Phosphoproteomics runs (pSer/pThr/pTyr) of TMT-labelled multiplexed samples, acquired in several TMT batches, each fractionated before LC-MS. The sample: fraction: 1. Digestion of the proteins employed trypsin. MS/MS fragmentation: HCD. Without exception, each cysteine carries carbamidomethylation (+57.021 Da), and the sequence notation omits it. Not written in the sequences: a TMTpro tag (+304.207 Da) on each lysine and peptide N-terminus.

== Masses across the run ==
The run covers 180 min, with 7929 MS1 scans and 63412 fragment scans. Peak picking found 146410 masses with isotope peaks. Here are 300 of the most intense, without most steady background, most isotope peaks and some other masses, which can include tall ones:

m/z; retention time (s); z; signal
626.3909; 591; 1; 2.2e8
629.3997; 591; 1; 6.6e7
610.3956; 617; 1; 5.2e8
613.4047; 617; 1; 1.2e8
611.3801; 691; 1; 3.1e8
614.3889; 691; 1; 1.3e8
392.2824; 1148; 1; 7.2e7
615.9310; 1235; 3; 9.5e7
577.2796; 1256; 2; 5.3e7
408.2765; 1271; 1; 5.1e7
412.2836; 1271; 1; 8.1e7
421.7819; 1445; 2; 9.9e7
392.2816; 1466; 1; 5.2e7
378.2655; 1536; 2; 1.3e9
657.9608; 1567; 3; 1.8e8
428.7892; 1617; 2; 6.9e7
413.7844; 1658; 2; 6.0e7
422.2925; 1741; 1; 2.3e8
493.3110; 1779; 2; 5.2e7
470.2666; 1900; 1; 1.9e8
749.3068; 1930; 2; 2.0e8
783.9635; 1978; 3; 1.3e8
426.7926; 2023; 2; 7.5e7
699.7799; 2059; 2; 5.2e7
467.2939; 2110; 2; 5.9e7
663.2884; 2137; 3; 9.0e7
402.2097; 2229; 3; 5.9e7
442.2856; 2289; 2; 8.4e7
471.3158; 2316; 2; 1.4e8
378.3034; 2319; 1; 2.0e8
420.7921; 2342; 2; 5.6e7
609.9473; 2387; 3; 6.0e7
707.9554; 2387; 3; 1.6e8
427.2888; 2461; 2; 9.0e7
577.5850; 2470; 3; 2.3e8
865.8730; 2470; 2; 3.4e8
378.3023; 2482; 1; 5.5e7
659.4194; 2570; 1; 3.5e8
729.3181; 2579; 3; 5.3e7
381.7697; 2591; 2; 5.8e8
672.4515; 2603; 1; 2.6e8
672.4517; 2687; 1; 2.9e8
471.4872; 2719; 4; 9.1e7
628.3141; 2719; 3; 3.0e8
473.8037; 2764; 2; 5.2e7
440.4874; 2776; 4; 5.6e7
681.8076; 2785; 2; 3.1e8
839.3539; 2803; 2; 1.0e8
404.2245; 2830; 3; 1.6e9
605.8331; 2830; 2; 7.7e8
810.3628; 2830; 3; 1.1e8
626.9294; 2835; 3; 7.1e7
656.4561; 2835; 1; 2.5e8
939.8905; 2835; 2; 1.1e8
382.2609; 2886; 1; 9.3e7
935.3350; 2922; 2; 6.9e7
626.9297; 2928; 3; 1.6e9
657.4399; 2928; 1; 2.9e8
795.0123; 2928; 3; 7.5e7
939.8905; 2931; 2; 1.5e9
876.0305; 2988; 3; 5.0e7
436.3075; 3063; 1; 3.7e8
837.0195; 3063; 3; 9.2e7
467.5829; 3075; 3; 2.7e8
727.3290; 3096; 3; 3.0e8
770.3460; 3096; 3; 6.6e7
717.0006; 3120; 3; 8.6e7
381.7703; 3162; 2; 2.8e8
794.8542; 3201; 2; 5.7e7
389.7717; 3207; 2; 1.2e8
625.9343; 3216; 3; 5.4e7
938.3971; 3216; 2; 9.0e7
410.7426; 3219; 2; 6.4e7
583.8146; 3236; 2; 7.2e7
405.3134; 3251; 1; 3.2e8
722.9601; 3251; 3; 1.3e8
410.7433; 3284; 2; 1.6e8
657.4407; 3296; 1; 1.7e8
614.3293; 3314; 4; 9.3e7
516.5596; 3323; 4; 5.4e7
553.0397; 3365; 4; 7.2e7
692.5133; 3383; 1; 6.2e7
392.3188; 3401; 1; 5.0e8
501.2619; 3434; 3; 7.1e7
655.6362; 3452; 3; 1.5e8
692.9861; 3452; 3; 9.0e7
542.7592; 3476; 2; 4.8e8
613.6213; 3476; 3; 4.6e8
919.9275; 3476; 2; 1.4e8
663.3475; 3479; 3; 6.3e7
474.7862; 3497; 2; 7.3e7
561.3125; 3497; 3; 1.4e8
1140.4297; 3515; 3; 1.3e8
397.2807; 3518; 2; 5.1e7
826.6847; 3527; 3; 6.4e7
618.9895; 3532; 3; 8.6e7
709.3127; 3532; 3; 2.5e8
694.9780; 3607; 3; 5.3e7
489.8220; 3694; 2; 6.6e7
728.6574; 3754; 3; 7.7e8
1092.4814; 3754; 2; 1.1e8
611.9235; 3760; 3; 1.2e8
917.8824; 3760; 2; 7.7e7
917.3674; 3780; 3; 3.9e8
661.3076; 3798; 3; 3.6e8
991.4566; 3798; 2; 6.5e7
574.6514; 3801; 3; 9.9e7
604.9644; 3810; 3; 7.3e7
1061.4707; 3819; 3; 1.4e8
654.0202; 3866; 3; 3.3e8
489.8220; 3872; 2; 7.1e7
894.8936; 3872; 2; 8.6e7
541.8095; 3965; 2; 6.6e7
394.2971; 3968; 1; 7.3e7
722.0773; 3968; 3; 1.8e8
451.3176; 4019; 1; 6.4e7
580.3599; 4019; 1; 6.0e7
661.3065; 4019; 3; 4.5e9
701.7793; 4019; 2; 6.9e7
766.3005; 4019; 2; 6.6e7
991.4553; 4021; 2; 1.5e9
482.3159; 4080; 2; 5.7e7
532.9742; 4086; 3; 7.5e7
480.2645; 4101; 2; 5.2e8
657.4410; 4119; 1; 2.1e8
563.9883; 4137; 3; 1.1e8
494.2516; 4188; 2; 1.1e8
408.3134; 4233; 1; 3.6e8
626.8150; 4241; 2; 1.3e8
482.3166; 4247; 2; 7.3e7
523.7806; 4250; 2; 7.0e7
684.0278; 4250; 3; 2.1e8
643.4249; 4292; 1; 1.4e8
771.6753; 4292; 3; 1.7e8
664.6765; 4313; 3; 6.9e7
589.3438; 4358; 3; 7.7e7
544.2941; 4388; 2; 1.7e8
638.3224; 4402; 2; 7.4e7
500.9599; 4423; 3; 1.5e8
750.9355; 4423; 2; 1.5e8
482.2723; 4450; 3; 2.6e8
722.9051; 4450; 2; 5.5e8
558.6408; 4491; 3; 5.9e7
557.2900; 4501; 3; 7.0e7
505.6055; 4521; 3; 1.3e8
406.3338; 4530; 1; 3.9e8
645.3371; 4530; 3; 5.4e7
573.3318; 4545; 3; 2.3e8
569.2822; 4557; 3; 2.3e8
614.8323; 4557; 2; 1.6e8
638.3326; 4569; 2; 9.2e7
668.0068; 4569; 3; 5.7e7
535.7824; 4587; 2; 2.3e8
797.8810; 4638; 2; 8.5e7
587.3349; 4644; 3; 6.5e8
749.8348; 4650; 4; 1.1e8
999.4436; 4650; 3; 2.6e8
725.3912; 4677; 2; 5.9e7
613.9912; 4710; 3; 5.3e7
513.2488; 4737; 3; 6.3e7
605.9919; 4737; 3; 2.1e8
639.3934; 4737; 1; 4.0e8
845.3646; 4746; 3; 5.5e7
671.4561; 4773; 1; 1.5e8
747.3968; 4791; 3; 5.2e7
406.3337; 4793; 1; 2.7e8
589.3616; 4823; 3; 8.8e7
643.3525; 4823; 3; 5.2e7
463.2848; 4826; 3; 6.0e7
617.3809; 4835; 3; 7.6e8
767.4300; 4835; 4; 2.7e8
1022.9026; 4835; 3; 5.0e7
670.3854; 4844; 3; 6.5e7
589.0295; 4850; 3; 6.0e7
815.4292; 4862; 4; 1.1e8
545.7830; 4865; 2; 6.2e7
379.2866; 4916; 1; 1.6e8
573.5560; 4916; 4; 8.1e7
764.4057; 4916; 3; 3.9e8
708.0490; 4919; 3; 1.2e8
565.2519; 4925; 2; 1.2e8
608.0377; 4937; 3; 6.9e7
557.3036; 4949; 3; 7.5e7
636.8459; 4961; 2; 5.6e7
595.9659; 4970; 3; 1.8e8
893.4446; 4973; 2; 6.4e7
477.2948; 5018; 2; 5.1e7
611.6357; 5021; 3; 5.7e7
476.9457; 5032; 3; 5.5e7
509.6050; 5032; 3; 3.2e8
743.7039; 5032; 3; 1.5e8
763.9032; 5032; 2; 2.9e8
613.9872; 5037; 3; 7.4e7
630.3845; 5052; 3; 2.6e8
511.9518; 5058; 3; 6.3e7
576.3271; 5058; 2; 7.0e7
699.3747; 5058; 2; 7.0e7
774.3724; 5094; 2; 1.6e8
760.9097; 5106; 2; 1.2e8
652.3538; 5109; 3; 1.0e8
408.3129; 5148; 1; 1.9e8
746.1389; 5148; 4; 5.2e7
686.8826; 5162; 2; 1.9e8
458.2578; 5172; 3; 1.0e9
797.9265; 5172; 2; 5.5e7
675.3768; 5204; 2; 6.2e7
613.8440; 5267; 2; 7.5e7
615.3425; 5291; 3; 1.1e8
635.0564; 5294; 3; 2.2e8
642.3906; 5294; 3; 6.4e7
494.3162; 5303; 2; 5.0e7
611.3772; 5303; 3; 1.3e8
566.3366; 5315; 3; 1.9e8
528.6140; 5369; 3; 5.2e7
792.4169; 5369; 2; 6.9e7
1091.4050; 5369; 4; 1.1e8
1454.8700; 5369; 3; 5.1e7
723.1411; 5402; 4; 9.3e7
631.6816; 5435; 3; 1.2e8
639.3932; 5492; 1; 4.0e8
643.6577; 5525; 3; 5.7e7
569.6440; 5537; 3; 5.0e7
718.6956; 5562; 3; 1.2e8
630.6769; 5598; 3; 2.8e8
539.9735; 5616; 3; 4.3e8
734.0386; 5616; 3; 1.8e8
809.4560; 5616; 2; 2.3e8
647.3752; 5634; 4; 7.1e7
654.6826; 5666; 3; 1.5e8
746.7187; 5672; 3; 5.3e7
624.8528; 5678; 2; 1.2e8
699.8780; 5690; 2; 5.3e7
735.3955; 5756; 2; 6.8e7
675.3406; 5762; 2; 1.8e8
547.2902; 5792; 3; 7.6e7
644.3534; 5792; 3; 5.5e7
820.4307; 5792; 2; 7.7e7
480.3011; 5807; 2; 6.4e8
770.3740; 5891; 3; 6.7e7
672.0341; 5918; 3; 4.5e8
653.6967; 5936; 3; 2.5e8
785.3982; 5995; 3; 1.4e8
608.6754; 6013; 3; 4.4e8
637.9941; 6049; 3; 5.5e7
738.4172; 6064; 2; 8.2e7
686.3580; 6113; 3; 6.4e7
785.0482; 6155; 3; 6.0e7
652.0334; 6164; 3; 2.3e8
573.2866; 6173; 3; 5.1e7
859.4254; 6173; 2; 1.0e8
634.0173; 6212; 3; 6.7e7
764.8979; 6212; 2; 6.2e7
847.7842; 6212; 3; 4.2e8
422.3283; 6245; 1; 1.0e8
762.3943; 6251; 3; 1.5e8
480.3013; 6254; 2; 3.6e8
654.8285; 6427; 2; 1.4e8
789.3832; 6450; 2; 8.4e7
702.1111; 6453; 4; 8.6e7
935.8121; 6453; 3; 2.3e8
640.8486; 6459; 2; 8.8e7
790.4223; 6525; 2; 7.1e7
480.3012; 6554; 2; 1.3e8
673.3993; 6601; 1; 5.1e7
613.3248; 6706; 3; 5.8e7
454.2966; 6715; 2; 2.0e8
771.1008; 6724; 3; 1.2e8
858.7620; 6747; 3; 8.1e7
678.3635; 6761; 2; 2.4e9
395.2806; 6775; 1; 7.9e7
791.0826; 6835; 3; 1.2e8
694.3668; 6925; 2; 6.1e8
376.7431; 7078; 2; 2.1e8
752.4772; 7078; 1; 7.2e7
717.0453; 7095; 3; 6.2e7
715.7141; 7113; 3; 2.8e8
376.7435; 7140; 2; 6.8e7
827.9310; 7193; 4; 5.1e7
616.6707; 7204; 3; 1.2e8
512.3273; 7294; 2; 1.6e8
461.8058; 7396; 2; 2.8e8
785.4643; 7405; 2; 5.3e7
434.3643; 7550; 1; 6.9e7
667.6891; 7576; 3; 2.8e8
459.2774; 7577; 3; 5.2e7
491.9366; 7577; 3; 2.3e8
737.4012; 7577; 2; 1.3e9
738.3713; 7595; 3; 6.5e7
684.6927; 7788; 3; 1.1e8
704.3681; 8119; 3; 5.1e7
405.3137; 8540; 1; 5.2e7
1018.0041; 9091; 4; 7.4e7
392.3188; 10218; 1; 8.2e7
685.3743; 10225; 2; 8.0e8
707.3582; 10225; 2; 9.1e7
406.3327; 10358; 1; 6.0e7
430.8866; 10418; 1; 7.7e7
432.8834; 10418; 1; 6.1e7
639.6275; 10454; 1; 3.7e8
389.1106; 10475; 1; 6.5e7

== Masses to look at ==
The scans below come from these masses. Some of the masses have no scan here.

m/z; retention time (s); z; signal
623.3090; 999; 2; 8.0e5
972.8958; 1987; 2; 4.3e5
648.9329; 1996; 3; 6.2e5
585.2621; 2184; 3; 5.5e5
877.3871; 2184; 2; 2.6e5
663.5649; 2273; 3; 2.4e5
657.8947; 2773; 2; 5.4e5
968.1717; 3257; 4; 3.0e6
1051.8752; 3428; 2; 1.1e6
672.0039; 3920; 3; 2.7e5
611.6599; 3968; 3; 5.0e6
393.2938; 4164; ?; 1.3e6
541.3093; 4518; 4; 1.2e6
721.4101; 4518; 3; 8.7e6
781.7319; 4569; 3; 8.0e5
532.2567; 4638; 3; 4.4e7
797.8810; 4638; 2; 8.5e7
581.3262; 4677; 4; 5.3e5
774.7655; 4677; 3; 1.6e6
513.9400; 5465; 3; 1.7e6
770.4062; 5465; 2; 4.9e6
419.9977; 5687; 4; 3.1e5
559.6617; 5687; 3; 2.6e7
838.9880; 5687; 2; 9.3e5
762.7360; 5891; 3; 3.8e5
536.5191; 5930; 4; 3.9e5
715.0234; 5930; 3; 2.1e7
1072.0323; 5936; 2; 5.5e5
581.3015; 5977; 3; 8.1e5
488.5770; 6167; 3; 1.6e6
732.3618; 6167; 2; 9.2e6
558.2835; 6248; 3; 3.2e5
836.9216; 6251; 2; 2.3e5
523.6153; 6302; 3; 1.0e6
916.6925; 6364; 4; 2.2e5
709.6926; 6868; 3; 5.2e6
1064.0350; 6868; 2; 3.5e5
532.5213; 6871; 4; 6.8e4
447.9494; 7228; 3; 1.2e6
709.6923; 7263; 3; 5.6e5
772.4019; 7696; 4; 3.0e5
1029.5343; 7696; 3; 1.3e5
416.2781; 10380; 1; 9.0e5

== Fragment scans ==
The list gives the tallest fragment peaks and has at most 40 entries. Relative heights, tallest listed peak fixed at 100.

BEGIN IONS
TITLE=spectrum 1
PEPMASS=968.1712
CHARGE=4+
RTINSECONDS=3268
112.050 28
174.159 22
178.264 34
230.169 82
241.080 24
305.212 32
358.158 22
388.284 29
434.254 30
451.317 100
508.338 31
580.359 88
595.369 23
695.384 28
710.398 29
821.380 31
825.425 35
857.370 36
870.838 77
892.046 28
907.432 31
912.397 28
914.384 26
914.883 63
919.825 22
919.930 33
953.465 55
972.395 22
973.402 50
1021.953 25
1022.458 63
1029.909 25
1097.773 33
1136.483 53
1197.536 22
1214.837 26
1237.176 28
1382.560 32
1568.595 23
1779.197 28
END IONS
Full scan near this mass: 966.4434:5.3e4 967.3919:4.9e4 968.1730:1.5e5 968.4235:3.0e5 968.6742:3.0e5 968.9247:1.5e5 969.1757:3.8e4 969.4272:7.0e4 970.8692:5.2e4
Possible sequences: {"EEEEAEDKEDDDDRDEDEDEEDEK": "90%"}
Marked peaks: whole tag 305.212, b1 434.254, y1 451.317, y2 580.359, y3 695.384, b4 821.380, y12 2+ 914.384, y5 953.465, b12 2+ 1021.953, b7 1136.483, y7 1197.536

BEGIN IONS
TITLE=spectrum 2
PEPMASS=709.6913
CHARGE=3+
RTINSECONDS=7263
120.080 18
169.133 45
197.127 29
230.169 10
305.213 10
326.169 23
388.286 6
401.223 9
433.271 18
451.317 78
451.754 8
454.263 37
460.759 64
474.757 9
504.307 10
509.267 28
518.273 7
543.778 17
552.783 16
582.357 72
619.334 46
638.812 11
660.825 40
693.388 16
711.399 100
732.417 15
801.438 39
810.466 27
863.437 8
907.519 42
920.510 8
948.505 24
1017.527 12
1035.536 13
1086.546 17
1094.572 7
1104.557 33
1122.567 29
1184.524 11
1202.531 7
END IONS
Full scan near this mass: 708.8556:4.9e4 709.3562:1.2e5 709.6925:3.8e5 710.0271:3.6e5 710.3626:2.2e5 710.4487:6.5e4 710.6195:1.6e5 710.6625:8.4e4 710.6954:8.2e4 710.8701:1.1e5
Possible sequences: {"QADLS(ph)FSSPVEMK": "99%"}
Marked peaks: Imm-F 120.080, internal PV-CO 169.133, internal PV 197.127, whole tag 305.213, internal PVE 326.169, b1 433.271, y1 451.317, y5 2+ 454.263, b2 504.307, y2 582.357, b3 619.334, y3-H2O 693.388, y3 711.399, b4 732.417, b5-H3PO4 801.438, y4 810.466, y5 907.519, b6-H3PO4 948.505, b7-H3PO4 1035.536, b8-H3PO4 1122.567, b8-H2O 1202.531

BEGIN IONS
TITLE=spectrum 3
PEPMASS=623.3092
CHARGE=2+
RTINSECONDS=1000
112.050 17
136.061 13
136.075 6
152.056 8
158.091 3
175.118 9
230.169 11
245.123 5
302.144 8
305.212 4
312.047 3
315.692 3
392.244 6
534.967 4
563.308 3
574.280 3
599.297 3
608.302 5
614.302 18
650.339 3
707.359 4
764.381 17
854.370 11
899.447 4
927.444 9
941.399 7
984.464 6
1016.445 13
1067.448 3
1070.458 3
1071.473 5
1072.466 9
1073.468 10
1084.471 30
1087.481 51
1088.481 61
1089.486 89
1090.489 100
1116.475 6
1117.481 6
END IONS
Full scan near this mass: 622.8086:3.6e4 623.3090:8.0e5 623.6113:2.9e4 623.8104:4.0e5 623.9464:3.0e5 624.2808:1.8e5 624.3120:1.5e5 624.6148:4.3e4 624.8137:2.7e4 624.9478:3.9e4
Possible sequences: {"SGGGSGGYGSR": "99%"}
Marked peaks: Imm-Y 136.075, y1-NH3 158.091, y1 175.118, y2-NH3 245.123, y3-NH3 302.144, whole tag 305.212, b1 392.244, b4 563.308, precursor-H2O 2+ 614.302, b5 650.339, b6 707.359, b7 764.381, y10 854.370, a8 899.447, b8 927.444, b9 984.464

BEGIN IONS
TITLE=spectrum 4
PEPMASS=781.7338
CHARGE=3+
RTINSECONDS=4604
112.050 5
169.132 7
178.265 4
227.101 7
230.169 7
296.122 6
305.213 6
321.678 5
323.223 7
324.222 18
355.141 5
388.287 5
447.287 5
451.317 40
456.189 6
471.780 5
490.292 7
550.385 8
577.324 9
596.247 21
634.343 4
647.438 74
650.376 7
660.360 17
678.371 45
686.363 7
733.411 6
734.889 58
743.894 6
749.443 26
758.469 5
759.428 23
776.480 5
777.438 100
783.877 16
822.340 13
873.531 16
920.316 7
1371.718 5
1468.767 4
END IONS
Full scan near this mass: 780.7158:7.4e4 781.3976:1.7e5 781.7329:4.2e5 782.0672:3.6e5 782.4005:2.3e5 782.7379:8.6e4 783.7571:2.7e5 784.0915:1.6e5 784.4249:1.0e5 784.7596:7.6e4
Possible sequences: {"GQSTVPPCTAS(ph)PEPVK": "95%"}
Marked peaks: internal PE 227.101, whole tag 305.213, y3 2+ 324.222, internal PPC 355.141, y1 451.317, internal PPCT 456.189, y6-H3PO4 2+ 471.780, b2 490.292, y2 550.385, b3 577.324, y3 647.438, a4 650.376, b4-H2O 660.360, b4 678.371, y10-H3PO4 2+ 686.363, y11-H3PO4 2+ 734.889, a5 749.443, y4-H2O 758.469, b5-H2O 759.428, y4 776.480, b5 777.438, y11 2+ 783.877, y5 873.531, y10-H3PO4 1371.718, y11-H3PO4 1468.767

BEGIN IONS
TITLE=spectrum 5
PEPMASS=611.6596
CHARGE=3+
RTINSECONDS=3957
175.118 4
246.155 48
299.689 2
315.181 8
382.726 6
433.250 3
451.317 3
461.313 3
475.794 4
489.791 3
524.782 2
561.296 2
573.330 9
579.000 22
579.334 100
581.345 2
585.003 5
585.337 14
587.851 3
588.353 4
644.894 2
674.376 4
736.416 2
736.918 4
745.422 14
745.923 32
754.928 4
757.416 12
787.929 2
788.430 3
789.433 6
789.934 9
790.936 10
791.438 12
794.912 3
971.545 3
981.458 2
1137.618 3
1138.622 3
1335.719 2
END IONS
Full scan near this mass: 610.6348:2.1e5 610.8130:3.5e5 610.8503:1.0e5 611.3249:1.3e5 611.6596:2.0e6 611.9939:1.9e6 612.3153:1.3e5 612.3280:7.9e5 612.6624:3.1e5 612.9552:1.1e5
Possible sequences: {"RHPS(ph)TLPVISDAR": "99%"}
Marked peaks: y1 175.118, y2 246.155, b2 2+ 299.689, b4-H3PO4 2+ 382.726, b5-H3PO4 2+ 433.250, b1 461.313, b6-H3PO4 2+ 489.791, y5 561.296, precursor-H3PO4 3+ 579.000, b2-NH3 581.345, b8-H3PO4 2+ 587.851, b8-H3PO4 2+ M+1 588.353, b11-H3PO4 2+ 745.422, y7 757.416, y9 971.545, y11-H3PO4 1137.618, y11-H3PO4 M+1 1138.622

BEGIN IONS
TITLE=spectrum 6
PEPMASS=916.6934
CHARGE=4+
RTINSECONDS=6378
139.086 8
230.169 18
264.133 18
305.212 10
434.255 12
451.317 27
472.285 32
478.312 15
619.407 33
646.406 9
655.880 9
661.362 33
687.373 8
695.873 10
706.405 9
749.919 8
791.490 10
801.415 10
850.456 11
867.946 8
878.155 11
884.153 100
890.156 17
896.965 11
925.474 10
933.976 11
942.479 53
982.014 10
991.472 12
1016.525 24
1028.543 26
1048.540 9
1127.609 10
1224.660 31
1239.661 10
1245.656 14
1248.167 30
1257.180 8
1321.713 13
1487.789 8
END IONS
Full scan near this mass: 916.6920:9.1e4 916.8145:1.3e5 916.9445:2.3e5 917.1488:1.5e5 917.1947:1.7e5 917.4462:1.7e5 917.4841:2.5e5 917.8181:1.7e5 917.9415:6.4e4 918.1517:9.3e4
Possible sequences: {"AFKPEETSSNS(ph)DPPS(ph)PPVLNNSQPLSR": "80%", "AFKPEETSS(ph)NSDPPS(ph)PPVLNNSQPLSR": "15%"}
These differ only in where the modification sits.
Marked peaks under the best match: whole tag 305.212, y4 472.285, b3 2+ 478.312, b6 2+ 655.880, y12 2+ 661.362, y6 687.373, y13-H3PO4 2+ 695.873, b7 2+ 706.405, b8 2+ 749.919, y7 801.415, b10 2+ 850.456, b12-H3PO4 2+ 942.479, b12 2+ 991.472, y9 1028.543, y10 1127.609, y11 1224.660, y12 1321.713, y14-H3PO4 1487.789

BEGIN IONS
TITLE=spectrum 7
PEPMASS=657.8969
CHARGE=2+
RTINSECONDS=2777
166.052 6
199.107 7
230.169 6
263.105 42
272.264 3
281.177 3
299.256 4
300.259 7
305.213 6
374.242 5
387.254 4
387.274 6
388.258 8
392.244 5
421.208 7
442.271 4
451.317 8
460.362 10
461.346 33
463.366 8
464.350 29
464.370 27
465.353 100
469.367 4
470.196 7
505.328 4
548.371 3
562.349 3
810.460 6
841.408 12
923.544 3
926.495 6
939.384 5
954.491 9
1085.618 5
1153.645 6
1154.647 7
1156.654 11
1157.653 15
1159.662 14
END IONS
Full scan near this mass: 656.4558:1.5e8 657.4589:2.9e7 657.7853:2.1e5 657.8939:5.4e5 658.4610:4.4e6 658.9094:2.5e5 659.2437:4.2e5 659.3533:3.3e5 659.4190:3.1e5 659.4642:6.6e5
Possible sequences: {"SGLSSQK": "30%"}
Marked peaks: whole tag 305.213, b1 392.244, y1 451.317, b3 562.349, y6 923.544

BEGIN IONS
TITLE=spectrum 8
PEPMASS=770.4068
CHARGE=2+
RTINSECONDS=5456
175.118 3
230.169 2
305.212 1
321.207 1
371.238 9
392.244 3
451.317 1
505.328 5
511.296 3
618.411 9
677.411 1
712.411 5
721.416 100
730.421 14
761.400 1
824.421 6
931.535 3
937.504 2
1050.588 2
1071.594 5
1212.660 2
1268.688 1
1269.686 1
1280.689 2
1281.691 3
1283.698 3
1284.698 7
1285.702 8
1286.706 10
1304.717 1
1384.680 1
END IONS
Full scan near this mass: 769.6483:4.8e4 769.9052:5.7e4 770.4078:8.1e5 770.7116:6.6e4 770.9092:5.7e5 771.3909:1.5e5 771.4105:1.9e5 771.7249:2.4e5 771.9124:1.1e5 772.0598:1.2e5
Possible sequences: {"SILPSEAS(ph)PVR": "98%"}
Marked peaks: y1 175.118, whole tag 305.212, y3 371.238, b1 392.244, b2 505.328, y5-H3PO4 511.296, b3 618.411, precursor-H3PO4 2+ 721.416, precursor-H2O 2+ 761.400, y8-H3PO4 824.421, b6 931.535, y9-H3PO4 937.504, y10-H3PO4 1050.588, b8-H3PO4 1071.594

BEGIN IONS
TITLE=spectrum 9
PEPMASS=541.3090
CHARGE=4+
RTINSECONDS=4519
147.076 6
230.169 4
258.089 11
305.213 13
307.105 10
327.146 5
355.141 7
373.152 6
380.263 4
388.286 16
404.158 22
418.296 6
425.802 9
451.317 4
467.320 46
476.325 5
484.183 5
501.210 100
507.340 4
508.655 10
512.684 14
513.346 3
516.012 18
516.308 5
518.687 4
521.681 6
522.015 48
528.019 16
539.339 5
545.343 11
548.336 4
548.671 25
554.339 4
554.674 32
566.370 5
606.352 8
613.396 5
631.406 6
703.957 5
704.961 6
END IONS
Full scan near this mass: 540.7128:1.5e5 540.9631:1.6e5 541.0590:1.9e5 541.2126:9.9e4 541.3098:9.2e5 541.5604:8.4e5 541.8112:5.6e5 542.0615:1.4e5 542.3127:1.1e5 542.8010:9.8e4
Possible sequences: {"LKT(ph)PTKPPCQ": "95%"}
Marked peaks: y1 147.076, internal PC 258.089, whole tag 305.213, y2 307.105, internal PPC 355.141, y3 404.158, b1 418.296, b2 2+ 425.802, b3-H3PO4 2+ 467.320, y4-NH3 484.183, y4 501.210, b3 2+ 516.308, b6 3+ 554.674, b5-H3PO4 2+ 566.370, b5-H2O 2+ 606.352, internal PTK-H2O 613.396, internal PTK 631.406

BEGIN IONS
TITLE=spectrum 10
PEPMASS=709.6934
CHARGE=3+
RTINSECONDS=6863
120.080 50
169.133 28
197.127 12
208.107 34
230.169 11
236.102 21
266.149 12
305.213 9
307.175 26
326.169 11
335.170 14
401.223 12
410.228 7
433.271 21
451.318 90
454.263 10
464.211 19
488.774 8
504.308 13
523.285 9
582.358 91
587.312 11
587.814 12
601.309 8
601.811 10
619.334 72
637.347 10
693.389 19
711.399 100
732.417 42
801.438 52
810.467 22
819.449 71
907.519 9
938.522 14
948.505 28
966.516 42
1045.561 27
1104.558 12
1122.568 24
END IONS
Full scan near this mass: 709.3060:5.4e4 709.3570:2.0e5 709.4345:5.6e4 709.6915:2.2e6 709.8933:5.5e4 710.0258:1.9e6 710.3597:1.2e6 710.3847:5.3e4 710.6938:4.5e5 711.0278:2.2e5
The same precursor as scan 2, but 7 min earlier. A modification may sit on another residue here, which would move the fragments between the two sites. Shared peaks include scan 2's b3, b4, y1, y2, y3, y4, y5 and y5 2+.
Possible sequences: {"QADLSFSS(ph)PVEMK": "95%"}
Marked peaks: Imm-F 120.080, internal PV-CO 169.133, internal PV 197.127, whole tag 305.213, internal PVE 326.169, b1 433.271, y1 451.318, y5 2+ 454.263, y6-H3PO4 2+ 488.774, b2 504.308, y2 582.358, b3 619.334, y3-H2O 693.389, y3 711.399, b4 732.417, b5-H2O 801.438, y4 810.467, b5 819.449, y5 907.519, a6 938.522, b6-H2O 948.505, b6 966.516, b8-H3PO4 1122.568

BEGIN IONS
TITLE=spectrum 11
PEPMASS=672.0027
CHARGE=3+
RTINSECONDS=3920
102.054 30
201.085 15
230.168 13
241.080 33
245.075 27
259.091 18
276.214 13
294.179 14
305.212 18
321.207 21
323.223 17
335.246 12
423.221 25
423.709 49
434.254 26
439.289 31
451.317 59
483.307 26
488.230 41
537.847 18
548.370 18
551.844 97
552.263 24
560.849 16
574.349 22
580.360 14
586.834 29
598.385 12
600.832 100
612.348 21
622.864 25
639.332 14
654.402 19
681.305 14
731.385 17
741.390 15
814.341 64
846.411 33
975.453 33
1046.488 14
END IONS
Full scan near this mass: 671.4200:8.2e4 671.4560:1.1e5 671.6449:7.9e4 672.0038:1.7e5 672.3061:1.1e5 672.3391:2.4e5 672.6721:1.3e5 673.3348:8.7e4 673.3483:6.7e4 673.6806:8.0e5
Possible sequences: {"AKS(ph)PQPPVEEED": "50%"}
Marked peaks: Imm-E 102.054, y2-H2O 245.075, internal PPV 294.179, whole tag 305.212, internal PPVE 423.221, b3-H3PO4 2+ 439.289, b5-H3PO4 2+ 551.844, internal PPVEE 552.263, b5 2+ 600.832, internal PPVEEE 681.305, y7 814.341

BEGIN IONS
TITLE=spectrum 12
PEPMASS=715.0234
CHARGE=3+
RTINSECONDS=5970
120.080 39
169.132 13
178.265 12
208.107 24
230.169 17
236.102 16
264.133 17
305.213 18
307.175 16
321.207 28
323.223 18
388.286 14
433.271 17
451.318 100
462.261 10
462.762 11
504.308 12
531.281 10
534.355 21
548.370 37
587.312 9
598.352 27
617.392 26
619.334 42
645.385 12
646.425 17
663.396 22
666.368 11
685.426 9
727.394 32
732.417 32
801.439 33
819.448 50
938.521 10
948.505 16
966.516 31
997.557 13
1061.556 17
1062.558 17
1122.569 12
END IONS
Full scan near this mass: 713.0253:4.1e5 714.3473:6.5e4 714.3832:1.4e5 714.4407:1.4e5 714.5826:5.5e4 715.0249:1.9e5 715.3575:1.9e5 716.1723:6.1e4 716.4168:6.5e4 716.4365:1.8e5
Relative to scan 10, the neutral mass is about 15.99 Da heavier. Shared peaks include scan 10's b1, b2, b3, b4, b5, b6 and y1. Moved by the same mass, divided by the ion's charge: that scan's y2 to 598.352, y3 to 727.394, y5 2+ to 462.261.
Possible sequences: {"QADLSFSS(ph)PVEM(ox)K": "85%", "QADLSFS(ph)SPVEM(ox)K": "15%"}
These differ only in where the modification sits.
Marked peaks under the best match: Imm-F 120.080, whole tag 305.213, b1 433.271, y1 451.318, y5 2+ 462.261, y5 2+ M+1 462.762, b2 504.308, y2-CH4SO 534.355, y2 598.352, b3 619.334, y3-CH4SO 663.396, y3 727.394, b4 732.417, b5-H2O 801.439, b5 819.448, a6 938.521, b6-H2O 948.505, b6 966.516, b8-H3PO4 1122.569

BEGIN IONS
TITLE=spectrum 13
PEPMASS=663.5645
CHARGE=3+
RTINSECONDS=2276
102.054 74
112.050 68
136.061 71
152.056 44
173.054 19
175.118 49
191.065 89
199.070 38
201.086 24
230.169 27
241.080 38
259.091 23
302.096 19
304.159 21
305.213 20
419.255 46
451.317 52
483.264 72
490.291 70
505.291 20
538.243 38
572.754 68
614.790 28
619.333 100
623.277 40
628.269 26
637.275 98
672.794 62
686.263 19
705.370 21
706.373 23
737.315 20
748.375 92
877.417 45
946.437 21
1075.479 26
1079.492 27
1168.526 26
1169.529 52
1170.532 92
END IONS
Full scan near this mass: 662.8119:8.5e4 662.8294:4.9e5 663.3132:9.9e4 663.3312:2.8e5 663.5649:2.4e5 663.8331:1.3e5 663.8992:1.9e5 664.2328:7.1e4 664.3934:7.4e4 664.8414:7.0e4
Possible sequences: {"NAEEES(ph)ES(ph)EAEEGD": "98%"}
Marked peaks: Imm-E 102.054, y2-H2O 173.054, y2 191.065, y3-H2O 302.096, whole tag 305.213, b1 419.255, b2 490.291, b3 619.333, b4 748.375, b5 877.417, b6-H3PO4 946.437, b7-H3PO4 1075.479

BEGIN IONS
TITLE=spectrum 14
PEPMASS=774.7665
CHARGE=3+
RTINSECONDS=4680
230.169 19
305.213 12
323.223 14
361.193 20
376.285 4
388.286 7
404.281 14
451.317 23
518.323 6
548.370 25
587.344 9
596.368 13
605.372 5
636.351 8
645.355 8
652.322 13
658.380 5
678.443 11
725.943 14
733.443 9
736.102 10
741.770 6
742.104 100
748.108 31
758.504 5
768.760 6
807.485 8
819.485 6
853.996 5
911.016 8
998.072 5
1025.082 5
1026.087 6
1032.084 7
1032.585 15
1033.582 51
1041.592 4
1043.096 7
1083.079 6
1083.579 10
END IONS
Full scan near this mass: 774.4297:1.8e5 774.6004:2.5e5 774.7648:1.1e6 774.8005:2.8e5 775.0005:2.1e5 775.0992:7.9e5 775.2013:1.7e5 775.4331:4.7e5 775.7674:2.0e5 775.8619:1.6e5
Possible sequences: {"VNS(ph)ATKPEEGGLK": "95%"}
Marked peaks: whole tag 305.213, a1 376.285, b1 404.281, y1 451.317, b2 518.323, b3-H3PO4 587.344, b6-H3PO4 2+ 596.368, b6-H2O 2+ 636.351, b6 2+ 645.355, b4-H3PO4 658.380, y4 678.443, y8 2+ 733.443, precursor-H3PO4 3+ 742.104, precursor-H2O 3+ 768.760, y5 807.485, y10 2+ 819.485, y11-H3PO4 2+ 853.996, y12-H3PO4 2+ 911.016, y7 1033.582

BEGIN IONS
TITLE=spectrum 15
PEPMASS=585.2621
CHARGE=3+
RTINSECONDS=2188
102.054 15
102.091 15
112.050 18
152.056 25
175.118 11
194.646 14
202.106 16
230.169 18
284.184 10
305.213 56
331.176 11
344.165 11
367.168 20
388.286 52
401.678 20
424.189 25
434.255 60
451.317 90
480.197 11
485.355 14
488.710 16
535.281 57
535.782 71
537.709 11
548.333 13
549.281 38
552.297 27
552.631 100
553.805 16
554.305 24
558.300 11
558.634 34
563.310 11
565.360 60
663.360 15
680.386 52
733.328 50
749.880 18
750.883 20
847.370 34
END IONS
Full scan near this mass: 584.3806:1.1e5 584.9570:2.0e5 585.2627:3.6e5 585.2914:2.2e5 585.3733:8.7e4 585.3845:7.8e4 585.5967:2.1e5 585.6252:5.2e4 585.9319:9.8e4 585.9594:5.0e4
Possible sequences: {"EDS(ph)DNEDNK": "99%"}
Marked peaks: Imm-E 102.054, whole tag 305.213, b1 434.255, y1 451.317, y2-NH3 548.333, b2 549.281, y2 565.360, y3-NH3 663.360, y3 680.386, b4-H3PO4 733.328, b5-H3PO4 847.370

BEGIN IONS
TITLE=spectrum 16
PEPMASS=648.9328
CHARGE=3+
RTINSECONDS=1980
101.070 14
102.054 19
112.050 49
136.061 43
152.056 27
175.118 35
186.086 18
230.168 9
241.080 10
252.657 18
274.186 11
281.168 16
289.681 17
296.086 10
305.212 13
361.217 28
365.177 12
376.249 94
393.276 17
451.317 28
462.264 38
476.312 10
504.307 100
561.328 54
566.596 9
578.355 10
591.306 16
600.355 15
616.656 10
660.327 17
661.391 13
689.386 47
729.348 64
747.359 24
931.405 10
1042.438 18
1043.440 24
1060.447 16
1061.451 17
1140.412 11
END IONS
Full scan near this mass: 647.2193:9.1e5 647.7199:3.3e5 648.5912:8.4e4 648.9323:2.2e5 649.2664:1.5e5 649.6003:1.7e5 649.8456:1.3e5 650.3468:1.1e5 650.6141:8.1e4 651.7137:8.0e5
Possible sequences: {"AQGQES(ph)DSS(ph)ETSVR": "85%", "AQGQES(ph)DS(ph)SETSVR": "10%"}
These differ only in where the modification sits.
Marked peaks under the best match: Imm-Q 101.070, Imm-E 102.054, y1 175.118, internal QG 186.086, y2 274.186, whole tag 305.212, y3 361.217, b1 376.249, y4 462.264, a2 476.312, b2 504.307, b3 561.328, y5 591.306, y6-H3PO4 660.327, a4 661.391, b4 689.386, y7-H3PO4 747.359

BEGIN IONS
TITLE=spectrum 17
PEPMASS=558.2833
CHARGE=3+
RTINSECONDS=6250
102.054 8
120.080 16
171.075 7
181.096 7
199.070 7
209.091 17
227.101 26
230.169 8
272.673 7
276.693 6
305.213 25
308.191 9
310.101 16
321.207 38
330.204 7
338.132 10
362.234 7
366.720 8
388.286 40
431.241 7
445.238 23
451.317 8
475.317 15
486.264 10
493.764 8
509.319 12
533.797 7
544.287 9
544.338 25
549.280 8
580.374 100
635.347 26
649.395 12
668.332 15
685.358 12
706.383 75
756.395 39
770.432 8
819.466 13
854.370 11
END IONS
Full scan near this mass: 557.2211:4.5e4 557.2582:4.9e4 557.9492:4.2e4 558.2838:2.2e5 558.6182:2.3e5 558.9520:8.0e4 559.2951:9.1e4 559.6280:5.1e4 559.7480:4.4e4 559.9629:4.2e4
Possible sequences: {"GLCAIAQAES(ph)LR": "90%"}
Marked peaks: Imm-E 102.054, whole tag 305.213, b1 362.234, b2 475.317, y4-H3PO4 486.264, b3 635.347, y6-H3PO4 685.358, b4 706.383, y7-H3PO4 756.395, b5 819.466, y7 854.370

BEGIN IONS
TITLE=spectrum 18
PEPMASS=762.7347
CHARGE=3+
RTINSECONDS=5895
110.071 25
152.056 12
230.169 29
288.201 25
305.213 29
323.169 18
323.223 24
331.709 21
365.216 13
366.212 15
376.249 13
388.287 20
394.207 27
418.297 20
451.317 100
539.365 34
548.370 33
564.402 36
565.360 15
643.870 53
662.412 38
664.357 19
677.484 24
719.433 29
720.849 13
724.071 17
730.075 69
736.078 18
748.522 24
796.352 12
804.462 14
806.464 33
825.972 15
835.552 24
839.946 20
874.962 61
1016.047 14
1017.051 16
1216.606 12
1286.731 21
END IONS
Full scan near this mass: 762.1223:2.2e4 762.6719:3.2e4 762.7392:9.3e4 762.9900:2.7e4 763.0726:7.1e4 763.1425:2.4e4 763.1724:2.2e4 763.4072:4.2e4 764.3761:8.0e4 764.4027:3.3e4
Possible sequences: {"ASS(ph)LNENVDHSALLK": "50%", "AS(ph)SLNENVDHSALLK": "40%"}
These differ only in where the modification sits.
Marked peaks under the best match: Imm-H 110.071, whole tag 305.213, b1 376.249, y1 451.317, y2 564.402, y3 677.484, b11-H3PO4 2+ 720.849, precursor-H3PO4 3+ 730.075, y4 748.522, b12-H2O 2+ 796.352, y5 835.552, b9-H3PO4 1216.606

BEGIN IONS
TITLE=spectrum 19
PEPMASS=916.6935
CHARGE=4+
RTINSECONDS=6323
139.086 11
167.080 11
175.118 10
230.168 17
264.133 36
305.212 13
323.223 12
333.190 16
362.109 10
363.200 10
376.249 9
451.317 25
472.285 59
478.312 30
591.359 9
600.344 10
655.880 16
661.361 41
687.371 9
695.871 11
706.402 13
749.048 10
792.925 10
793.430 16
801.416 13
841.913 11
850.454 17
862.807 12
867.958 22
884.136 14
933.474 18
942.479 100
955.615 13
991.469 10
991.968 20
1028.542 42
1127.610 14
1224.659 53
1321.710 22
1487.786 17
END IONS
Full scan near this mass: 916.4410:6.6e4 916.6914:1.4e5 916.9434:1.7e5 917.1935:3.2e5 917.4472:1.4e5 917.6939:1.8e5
Possible sequences: {"AFKPEETSSNS(ph)DPPS(ph)PPVLNNSQPLSR": "80%", "AFKPEETSS(ph)NSDPPS(ph)PPVLNNSQPLSR": "10%", "AFKPEETS(ph)SNSDPPS(ph)PPVLNNSQPLSR": "5%"}
These differ only in where the modification sits.
Marked peaks under the best match: y1 175.118, whole tag 305.212, internal PPS(ph) 362.109, b1 376.249, y4 472.285, b3 2+ 478.312, b5 2+ 591.359, y5 600.344, b6 2+ 655.880, y12 2+ 661.361, y6 687.371, y13-H3PO4 2+ 695.871, b7 2+ 706.402, y15-H3PO4 2+ 792.925, b9 2+ 793.430, y7 801.416, y15 2+ 841.913, b10 2+ 850.454, b12-H3PO4 2+ 942.479, b3 955.615, b12 2+ 991.469, b12 2+ M+1 991.968, y9 1028.542, y10 1127.610, y11 1224.659, y12 1321.710, y14-H3PO4 1487.786

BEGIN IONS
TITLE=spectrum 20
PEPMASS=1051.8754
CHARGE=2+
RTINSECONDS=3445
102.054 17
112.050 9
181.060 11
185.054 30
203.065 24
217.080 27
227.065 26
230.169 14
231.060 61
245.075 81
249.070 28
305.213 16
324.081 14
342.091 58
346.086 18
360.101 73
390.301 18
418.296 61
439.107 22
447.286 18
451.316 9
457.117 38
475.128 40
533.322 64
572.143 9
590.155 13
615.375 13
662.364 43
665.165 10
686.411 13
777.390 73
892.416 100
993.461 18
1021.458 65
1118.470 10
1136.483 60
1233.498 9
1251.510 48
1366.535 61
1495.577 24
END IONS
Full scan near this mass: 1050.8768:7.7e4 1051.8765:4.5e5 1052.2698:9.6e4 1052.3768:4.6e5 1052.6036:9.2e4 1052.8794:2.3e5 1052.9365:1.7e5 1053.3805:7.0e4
Possible sequences: {"LDEDDEDDDEDDEDD": "99%"}
Marked peaks: Imm-E 102.054, internal DE-CO 217.080, internal DE-H2O 227.065, y2-H2O 231.060, internal DE 245.075, y2 249.070, whole tag 305.213, internal DDD 346.086, y3-H2O 360.101, a1 390.301, b1 418.296, y4-H2O 475.128, b2 533.322, y5-H2O 590.155, b3 662.364, b4 777.390, b5 892.416, a6 993.461, b6 1021.458, b7-H2O 1118.470, b7 1136.483, b8-H2O 1233.498, b8 1251.510, b9 1366.535, b10 1495.577

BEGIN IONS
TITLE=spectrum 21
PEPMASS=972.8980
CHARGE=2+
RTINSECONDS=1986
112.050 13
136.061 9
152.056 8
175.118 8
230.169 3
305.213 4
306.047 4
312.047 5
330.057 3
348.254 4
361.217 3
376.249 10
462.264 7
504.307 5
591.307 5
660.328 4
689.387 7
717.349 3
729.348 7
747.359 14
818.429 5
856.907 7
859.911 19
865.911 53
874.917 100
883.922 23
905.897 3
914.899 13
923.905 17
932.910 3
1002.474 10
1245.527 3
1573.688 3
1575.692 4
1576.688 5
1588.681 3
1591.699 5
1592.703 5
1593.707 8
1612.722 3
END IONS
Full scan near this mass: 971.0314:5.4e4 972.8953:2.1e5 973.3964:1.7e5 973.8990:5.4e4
Same neutral mass as scan 16, in a different charge state and at about the same time. Recurring here: that scan's b1, b2, b4, y1, y3, y4 and y5.
Possible sequences: {"AQGQES(ph)DSS(ph)ETSVR": "90%", "AQGQES(ph)DS(ph)SETSVR": "5%"}
These differ only in where the modification sits.
Marked peaks under the best match: y1 175.118, whole tag 305.213, a1 348.254, y3 361.217, b1 376.249, y4 462.264, b2 504.307, y5 591.307, y6-H3PO4 660.328, b4 689.387, y7-H3PO4 747.359, b5 818.429, precursor-H3PO4 2+ 923.905, b7-H3PO4 1002.474

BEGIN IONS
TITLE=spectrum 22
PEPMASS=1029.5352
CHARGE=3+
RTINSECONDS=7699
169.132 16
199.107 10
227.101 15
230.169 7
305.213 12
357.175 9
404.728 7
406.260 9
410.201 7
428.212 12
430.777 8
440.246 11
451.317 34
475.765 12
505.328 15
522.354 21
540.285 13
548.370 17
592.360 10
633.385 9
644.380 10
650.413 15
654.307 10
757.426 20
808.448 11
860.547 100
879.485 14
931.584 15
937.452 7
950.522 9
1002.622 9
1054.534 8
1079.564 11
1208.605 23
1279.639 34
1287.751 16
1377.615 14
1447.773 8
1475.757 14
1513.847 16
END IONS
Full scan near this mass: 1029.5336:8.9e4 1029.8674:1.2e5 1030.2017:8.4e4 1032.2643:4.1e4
Possible sequences: {"TVSFS(ph)AAEEAPVPEPSTAAPLQAK": "90%"}
Marked peaks: internal PE-CO 199.107, internal PE 227.101, whole tag 305.213, internal PSTA 357.175, b1 406.260, internal PSTAA 428.212, y5 2+ 430.777, y1 451.317, b2 505.328, y2 522.354, b3 592.360, y3-NH3 633.385, y10 2+ 644.380, y3 650.413, y12 2+ 757.426, b5-H3PO4 808.448, y5 860.547, b6-H3PO4 879.485, y6 931.584, b7-H3PO4 950.522, y7 1002.622, b8-H3PO4 1079.564, b9-H3PO4 1208.605, b10-H3PO4 1279.639, y10 1287.751, b10 1377.615, b12-H3PO4 1475.757, y12 1513.847

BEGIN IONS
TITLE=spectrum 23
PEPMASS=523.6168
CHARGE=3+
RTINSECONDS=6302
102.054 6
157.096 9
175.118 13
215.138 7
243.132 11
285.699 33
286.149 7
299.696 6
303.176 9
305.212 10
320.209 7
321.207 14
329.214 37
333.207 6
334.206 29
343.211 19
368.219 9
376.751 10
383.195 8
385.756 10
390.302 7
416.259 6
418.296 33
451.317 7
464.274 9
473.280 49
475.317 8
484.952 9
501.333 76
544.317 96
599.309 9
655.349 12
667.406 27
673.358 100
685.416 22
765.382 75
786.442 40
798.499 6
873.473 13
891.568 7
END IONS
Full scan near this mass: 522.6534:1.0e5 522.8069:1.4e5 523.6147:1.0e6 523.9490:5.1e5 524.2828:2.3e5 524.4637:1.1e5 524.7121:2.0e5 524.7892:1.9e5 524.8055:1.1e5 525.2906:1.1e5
Possible sequences: {"LT(ph)PSLEAGLQR": "99%"}
Marked peaks: Imm-E 102.054, y1 175.118, internal LE-CO 215.138, internal LE 243.132, y2-NH3 286.149, y2 303.176, whole tag 305.212, a1 390.302, y3 416.259, b1 418.296, y4 473.280, b2-H3PO4 501.333, y5 544.317, b2 599.309, y6-H2O 655.349, y6 673.358, b4-H3PO4 685.416, b4-H2O 765.382, y7 786.442, b5-H3PO4 798.499, y8 873.473

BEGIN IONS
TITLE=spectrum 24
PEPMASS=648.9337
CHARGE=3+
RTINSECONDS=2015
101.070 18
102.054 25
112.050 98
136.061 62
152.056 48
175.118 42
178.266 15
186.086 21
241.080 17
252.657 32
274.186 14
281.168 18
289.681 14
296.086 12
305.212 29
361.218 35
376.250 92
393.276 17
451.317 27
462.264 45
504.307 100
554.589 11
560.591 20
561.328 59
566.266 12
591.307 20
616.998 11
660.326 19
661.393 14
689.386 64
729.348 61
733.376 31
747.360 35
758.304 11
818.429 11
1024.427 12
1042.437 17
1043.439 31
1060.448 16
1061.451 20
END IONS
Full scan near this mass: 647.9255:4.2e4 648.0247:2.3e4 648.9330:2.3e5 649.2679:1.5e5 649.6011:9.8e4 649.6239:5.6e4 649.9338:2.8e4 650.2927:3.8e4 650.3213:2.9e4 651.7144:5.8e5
Same neutral mass as scan 21, in a different charge state and at about the same time. The peaks in common include scan 21's b1, b2, b4, b5, y1, y3, y4 and y5.
Possible sequences: {"AQGQES(ph)DSS(ph)ETSVR": "95%"}
Marked peaks: Imm-Q 101.070, Imm-E 102.054, y1 175.118, internal QG 186.086, y2 274.186, whole tag 305.212, y3 361.218, b1 376.250, y4 462.264, b2 504.307, b3 561.328, y5 591.307, y6-H3PO4 660.326, a4 661.393, b4 689.386, y7-H3PO4 747.360, y6 758.304, b5 818.429

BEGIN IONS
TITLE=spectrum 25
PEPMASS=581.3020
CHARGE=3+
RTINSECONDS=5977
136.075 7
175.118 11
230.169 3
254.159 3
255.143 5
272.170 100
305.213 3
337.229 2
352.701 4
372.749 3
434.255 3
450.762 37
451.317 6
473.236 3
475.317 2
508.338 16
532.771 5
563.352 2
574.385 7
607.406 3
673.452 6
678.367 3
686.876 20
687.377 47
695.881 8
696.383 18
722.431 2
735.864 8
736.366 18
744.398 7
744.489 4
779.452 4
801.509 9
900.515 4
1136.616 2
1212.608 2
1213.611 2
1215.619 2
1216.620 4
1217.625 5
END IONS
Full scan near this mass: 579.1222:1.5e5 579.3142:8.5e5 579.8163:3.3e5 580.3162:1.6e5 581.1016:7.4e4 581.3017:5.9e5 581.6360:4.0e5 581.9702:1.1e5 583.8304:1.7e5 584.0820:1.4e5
Possible sequences: {"ENRLT(ph)PFLDPR": "98%"}
Marked peaks: y1 175.118, y2-H2O 254.159, y2-NH3 255.143, y2 272.170, whole tag 305.213, b3 2+ 352.701, b1 434.255, b5-H3PO4 2+ 450.762, internal PFLD 473.236, b9-H3PO4 2+ 686.876, b3-NH3 687.377, b9 2+ 735.864, y6 744.398, b5-H3PO4 900.515

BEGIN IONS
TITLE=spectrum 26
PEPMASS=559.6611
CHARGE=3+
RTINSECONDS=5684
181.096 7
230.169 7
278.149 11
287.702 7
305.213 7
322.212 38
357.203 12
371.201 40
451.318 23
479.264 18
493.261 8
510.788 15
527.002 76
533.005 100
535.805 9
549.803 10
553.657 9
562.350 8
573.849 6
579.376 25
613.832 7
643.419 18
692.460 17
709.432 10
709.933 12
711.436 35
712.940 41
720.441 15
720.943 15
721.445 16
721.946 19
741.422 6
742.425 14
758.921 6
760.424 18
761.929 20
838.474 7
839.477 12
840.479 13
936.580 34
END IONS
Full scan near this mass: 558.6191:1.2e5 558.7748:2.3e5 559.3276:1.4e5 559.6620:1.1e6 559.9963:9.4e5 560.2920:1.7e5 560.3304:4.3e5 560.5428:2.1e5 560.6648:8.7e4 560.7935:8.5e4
Possible sequences: {"LRS(ph)PFLQK": "99%"}
Marked peaks: b2 2+ 287.702, whole tag 305.213, b3-H3PO4 2+ 322.212, b3 2+ 371.201, y1 451.318, b5 2+ 493.261, precursor-H3PO4 3+ 527.002, b6 2+ 549.803, precursor-H2O 3+ 553.657, y2-NH3 562.350, y2 579.376, b7 2+ 613.832, b3-H3PO4 643.419, y3 692.460, y5 936.580

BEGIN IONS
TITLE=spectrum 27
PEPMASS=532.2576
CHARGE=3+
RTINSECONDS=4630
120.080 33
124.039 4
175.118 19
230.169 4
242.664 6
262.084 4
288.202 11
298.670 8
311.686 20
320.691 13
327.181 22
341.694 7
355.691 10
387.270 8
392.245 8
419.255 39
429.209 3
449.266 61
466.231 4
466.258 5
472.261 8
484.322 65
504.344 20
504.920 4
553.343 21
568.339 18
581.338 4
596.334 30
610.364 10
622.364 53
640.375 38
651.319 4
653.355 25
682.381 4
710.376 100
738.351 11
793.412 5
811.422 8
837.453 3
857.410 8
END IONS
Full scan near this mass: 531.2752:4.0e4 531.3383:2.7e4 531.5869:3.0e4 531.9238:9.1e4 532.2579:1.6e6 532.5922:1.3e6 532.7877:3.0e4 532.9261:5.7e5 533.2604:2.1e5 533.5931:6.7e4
Possible sequences: {"SGFGGM(ox)SS(ph)PVIR": "99%"}
Marked peaks: Imm-F 120.080, y1 175.118, y4 2+ 242.664, internal GGM(ox) 262.084, y2 288.202, y6-H3PO4 2+ 320.691, y3 387.270, b1 392.245, b2 449.266, y4 484.322, y5-H3PO4 553.343, a3 568.339, b3 596.334, y6-H3PO4 640.375, y5 651.319, b4 653.355, a5 682.381, b5 710.376, y6 738.351, b6-CH4SO 793.412, b6 857.410

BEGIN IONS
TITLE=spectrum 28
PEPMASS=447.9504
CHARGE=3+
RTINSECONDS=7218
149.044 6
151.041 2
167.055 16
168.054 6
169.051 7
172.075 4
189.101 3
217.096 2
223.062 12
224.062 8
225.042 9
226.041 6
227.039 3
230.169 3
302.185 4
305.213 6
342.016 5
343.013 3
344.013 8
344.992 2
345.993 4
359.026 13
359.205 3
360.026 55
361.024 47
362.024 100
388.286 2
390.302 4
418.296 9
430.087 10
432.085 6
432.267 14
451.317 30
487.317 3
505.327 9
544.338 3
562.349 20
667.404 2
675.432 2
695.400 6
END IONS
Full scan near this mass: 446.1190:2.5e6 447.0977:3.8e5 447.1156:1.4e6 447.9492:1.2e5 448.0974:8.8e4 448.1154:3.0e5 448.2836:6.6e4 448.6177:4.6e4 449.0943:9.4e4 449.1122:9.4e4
Possible sequences: {"LSGLS(-h2o)FK": "90%"}
Marked peaks: whole tag 305.213, a1 390.302, b1 418.296, y1 451.317, b2-H2O 487.317, b2 505.327, b3-H2O 544.338, b3 562.349, y3 667.404, b4 675.432

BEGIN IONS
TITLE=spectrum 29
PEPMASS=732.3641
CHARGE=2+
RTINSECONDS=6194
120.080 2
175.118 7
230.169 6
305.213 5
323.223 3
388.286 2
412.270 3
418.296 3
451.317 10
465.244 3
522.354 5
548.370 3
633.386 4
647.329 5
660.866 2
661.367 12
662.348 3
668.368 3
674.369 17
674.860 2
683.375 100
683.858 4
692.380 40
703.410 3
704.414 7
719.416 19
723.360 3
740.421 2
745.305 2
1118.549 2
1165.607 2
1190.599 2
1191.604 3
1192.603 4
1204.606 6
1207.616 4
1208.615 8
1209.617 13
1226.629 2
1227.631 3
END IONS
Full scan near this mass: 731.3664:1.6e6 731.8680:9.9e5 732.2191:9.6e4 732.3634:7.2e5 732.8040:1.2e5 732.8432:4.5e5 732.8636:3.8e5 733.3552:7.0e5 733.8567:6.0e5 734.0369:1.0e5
Possible sequences: unassigned

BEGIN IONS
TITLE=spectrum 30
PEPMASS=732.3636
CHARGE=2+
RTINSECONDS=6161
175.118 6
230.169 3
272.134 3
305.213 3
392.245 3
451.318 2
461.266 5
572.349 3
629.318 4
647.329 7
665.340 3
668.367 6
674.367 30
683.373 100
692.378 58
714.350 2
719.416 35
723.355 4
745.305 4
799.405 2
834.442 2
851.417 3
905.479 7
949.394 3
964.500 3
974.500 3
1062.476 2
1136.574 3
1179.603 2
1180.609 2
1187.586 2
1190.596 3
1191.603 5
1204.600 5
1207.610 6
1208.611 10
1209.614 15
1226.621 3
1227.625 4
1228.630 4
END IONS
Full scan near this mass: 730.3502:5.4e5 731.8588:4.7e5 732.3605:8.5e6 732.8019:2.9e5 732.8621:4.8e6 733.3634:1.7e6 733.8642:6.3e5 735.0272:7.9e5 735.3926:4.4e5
Possible sequences: {"SS(ph)ADFGLLNR": "98%"}
Marked peaks: y1 175.118, y2-NH3 272.134, whole tag 305.213, b1 392.245, b2-H3PO4 461.266, y5 572.349, b4-H3PO4 647.329, precursor-H3PO4 2+ 683.373, y6 719.416, precursor-H2O 2+ 723.355, b4 745.305, y7 834.442, b6-H3PO4 851.417, y8 905.479, b6 949.394, b7-H3PO4 964.500, y9-H3PO4 974.500, b7 1062.476

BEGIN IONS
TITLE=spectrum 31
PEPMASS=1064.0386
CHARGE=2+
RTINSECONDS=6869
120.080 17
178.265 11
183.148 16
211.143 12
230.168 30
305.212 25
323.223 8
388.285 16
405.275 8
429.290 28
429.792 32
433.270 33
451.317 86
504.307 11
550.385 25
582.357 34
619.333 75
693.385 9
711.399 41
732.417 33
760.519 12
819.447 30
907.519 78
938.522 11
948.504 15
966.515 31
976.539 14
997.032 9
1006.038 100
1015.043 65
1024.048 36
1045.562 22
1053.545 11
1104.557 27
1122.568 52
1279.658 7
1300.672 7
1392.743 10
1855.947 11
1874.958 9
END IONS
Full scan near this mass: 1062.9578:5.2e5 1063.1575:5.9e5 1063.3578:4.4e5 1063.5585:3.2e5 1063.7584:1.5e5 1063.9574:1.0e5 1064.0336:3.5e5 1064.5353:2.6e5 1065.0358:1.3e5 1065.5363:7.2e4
Same neutral mass as scan 10, at another charge and at about the same time. Shared peaks include that scan's b3, b4, b5, b6, y1, y2, y3 and y5.
Possible sequences: {"QADLSFSS(ph)PVEMK": "99%"}
Marked peaks: Imm-F 120.080, whole tag 305.212, a1 405.275, b1 433.270, y1 451.317, b2 504.307, y2 582.357, b3 619.333, y3-H2O 693.385, y3 711.399, b4 732.417, b5 819.447, y5 907.519, a6 938.522, b6-H2O 948.504, b6 966.515, y6-H3PO4 976.539, precursor-H3PO4 2+ 1015.043, b7 1053.545, b8-H3PO4 1122.568

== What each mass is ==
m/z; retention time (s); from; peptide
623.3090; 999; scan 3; SGGGSGGYGSR
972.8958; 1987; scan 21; AQGQES(ph)DSS(ph)ETSVR (site uncertain)
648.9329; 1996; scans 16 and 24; AQGQES(ph)DSS(ph)ETSVR
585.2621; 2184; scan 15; EDS(ph)DNEDNK
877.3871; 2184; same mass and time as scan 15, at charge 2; EDS(ph)DNEDNK
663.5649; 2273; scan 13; NAEEES(ph)ES(ph)EAEEGD
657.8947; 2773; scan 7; SGLSSQK (only a guess)
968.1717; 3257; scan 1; EEEEAEDKEDDDDRDEDEDEEDEK
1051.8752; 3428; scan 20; LDEDDEDDDEDDEDD
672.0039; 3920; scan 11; AKS(ph)PQPPVEEED (uncertain)
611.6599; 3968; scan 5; RHPS(ph)TLPVISDAR
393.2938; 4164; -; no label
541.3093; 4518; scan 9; LKT(ph)PTKPPCQ
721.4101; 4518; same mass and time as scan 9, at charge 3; LKT(ph)PTKPPCQ
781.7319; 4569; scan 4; GQSTVPPCTAS(ph)PEPVK
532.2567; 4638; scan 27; SGFGGM(ox)SS(ph)PVIR
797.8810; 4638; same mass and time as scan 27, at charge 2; SGFGGM(ox)SS(ph)PVIR
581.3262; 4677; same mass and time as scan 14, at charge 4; VNS(ph)ATKPEEGGLK
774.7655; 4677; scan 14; VNS(ph)ATKPEEGGLK
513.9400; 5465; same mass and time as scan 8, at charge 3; SILPSEAS(ph)PVR
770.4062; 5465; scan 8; SILPSEAS(ph)PVR
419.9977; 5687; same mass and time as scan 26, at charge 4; LRS(ph)PFLQK
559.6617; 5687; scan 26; LRS(ph)PFLQK
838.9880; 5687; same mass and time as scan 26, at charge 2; LRS(ph)PFLQK
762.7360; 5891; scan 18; ASS(ph)LNENVDHSALLK (site uncertain)
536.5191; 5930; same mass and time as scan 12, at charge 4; QADLSFSS(ph)PVEM(ox)K (site uncertain)
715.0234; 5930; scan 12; QADLSFSS(ph)PVEM(ox)K (site uncertain)
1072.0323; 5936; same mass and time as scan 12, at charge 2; QADLSFSS(ph)PVEM(ox)K (site uncertain)
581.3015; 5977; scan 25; ENRLT(ph)PFLDPR
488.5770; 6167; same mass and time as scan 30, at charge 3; SS(ph)ADFGLLNR
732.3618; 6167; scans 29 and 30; SS(ph)ADFGLLNR
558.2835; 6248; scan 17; GLCAIAQAES(ph)LR
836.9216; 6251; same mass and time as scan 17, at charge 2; GLCAIAQAES(ph)LR
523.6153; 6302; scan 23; LT(ph)PSLEAGLQR
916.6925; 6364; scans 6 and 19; AFKPEETSSNS(ph)DPPS(ph)PPVLNNSQPLSR (site uncertain)
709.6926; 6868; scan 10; QADLSFSS(ph)PVEMK
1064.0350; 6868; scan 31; QADLSFSS(ph)PVEMK
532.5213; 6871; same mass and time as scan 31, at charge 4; QADLSFSS(ph)PVEMK
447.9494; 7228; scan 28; LSGLS(-h2o)FK
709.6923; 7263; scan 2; QADLS(ph)FSSPVEMK
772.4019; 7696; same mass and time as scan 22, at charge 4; TVSFS(ph)AAEEAPVPEPSTAAPLQAK
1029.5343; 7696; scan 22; TVSFS(ph)AAEEAPVPEPSTAAPLQAK
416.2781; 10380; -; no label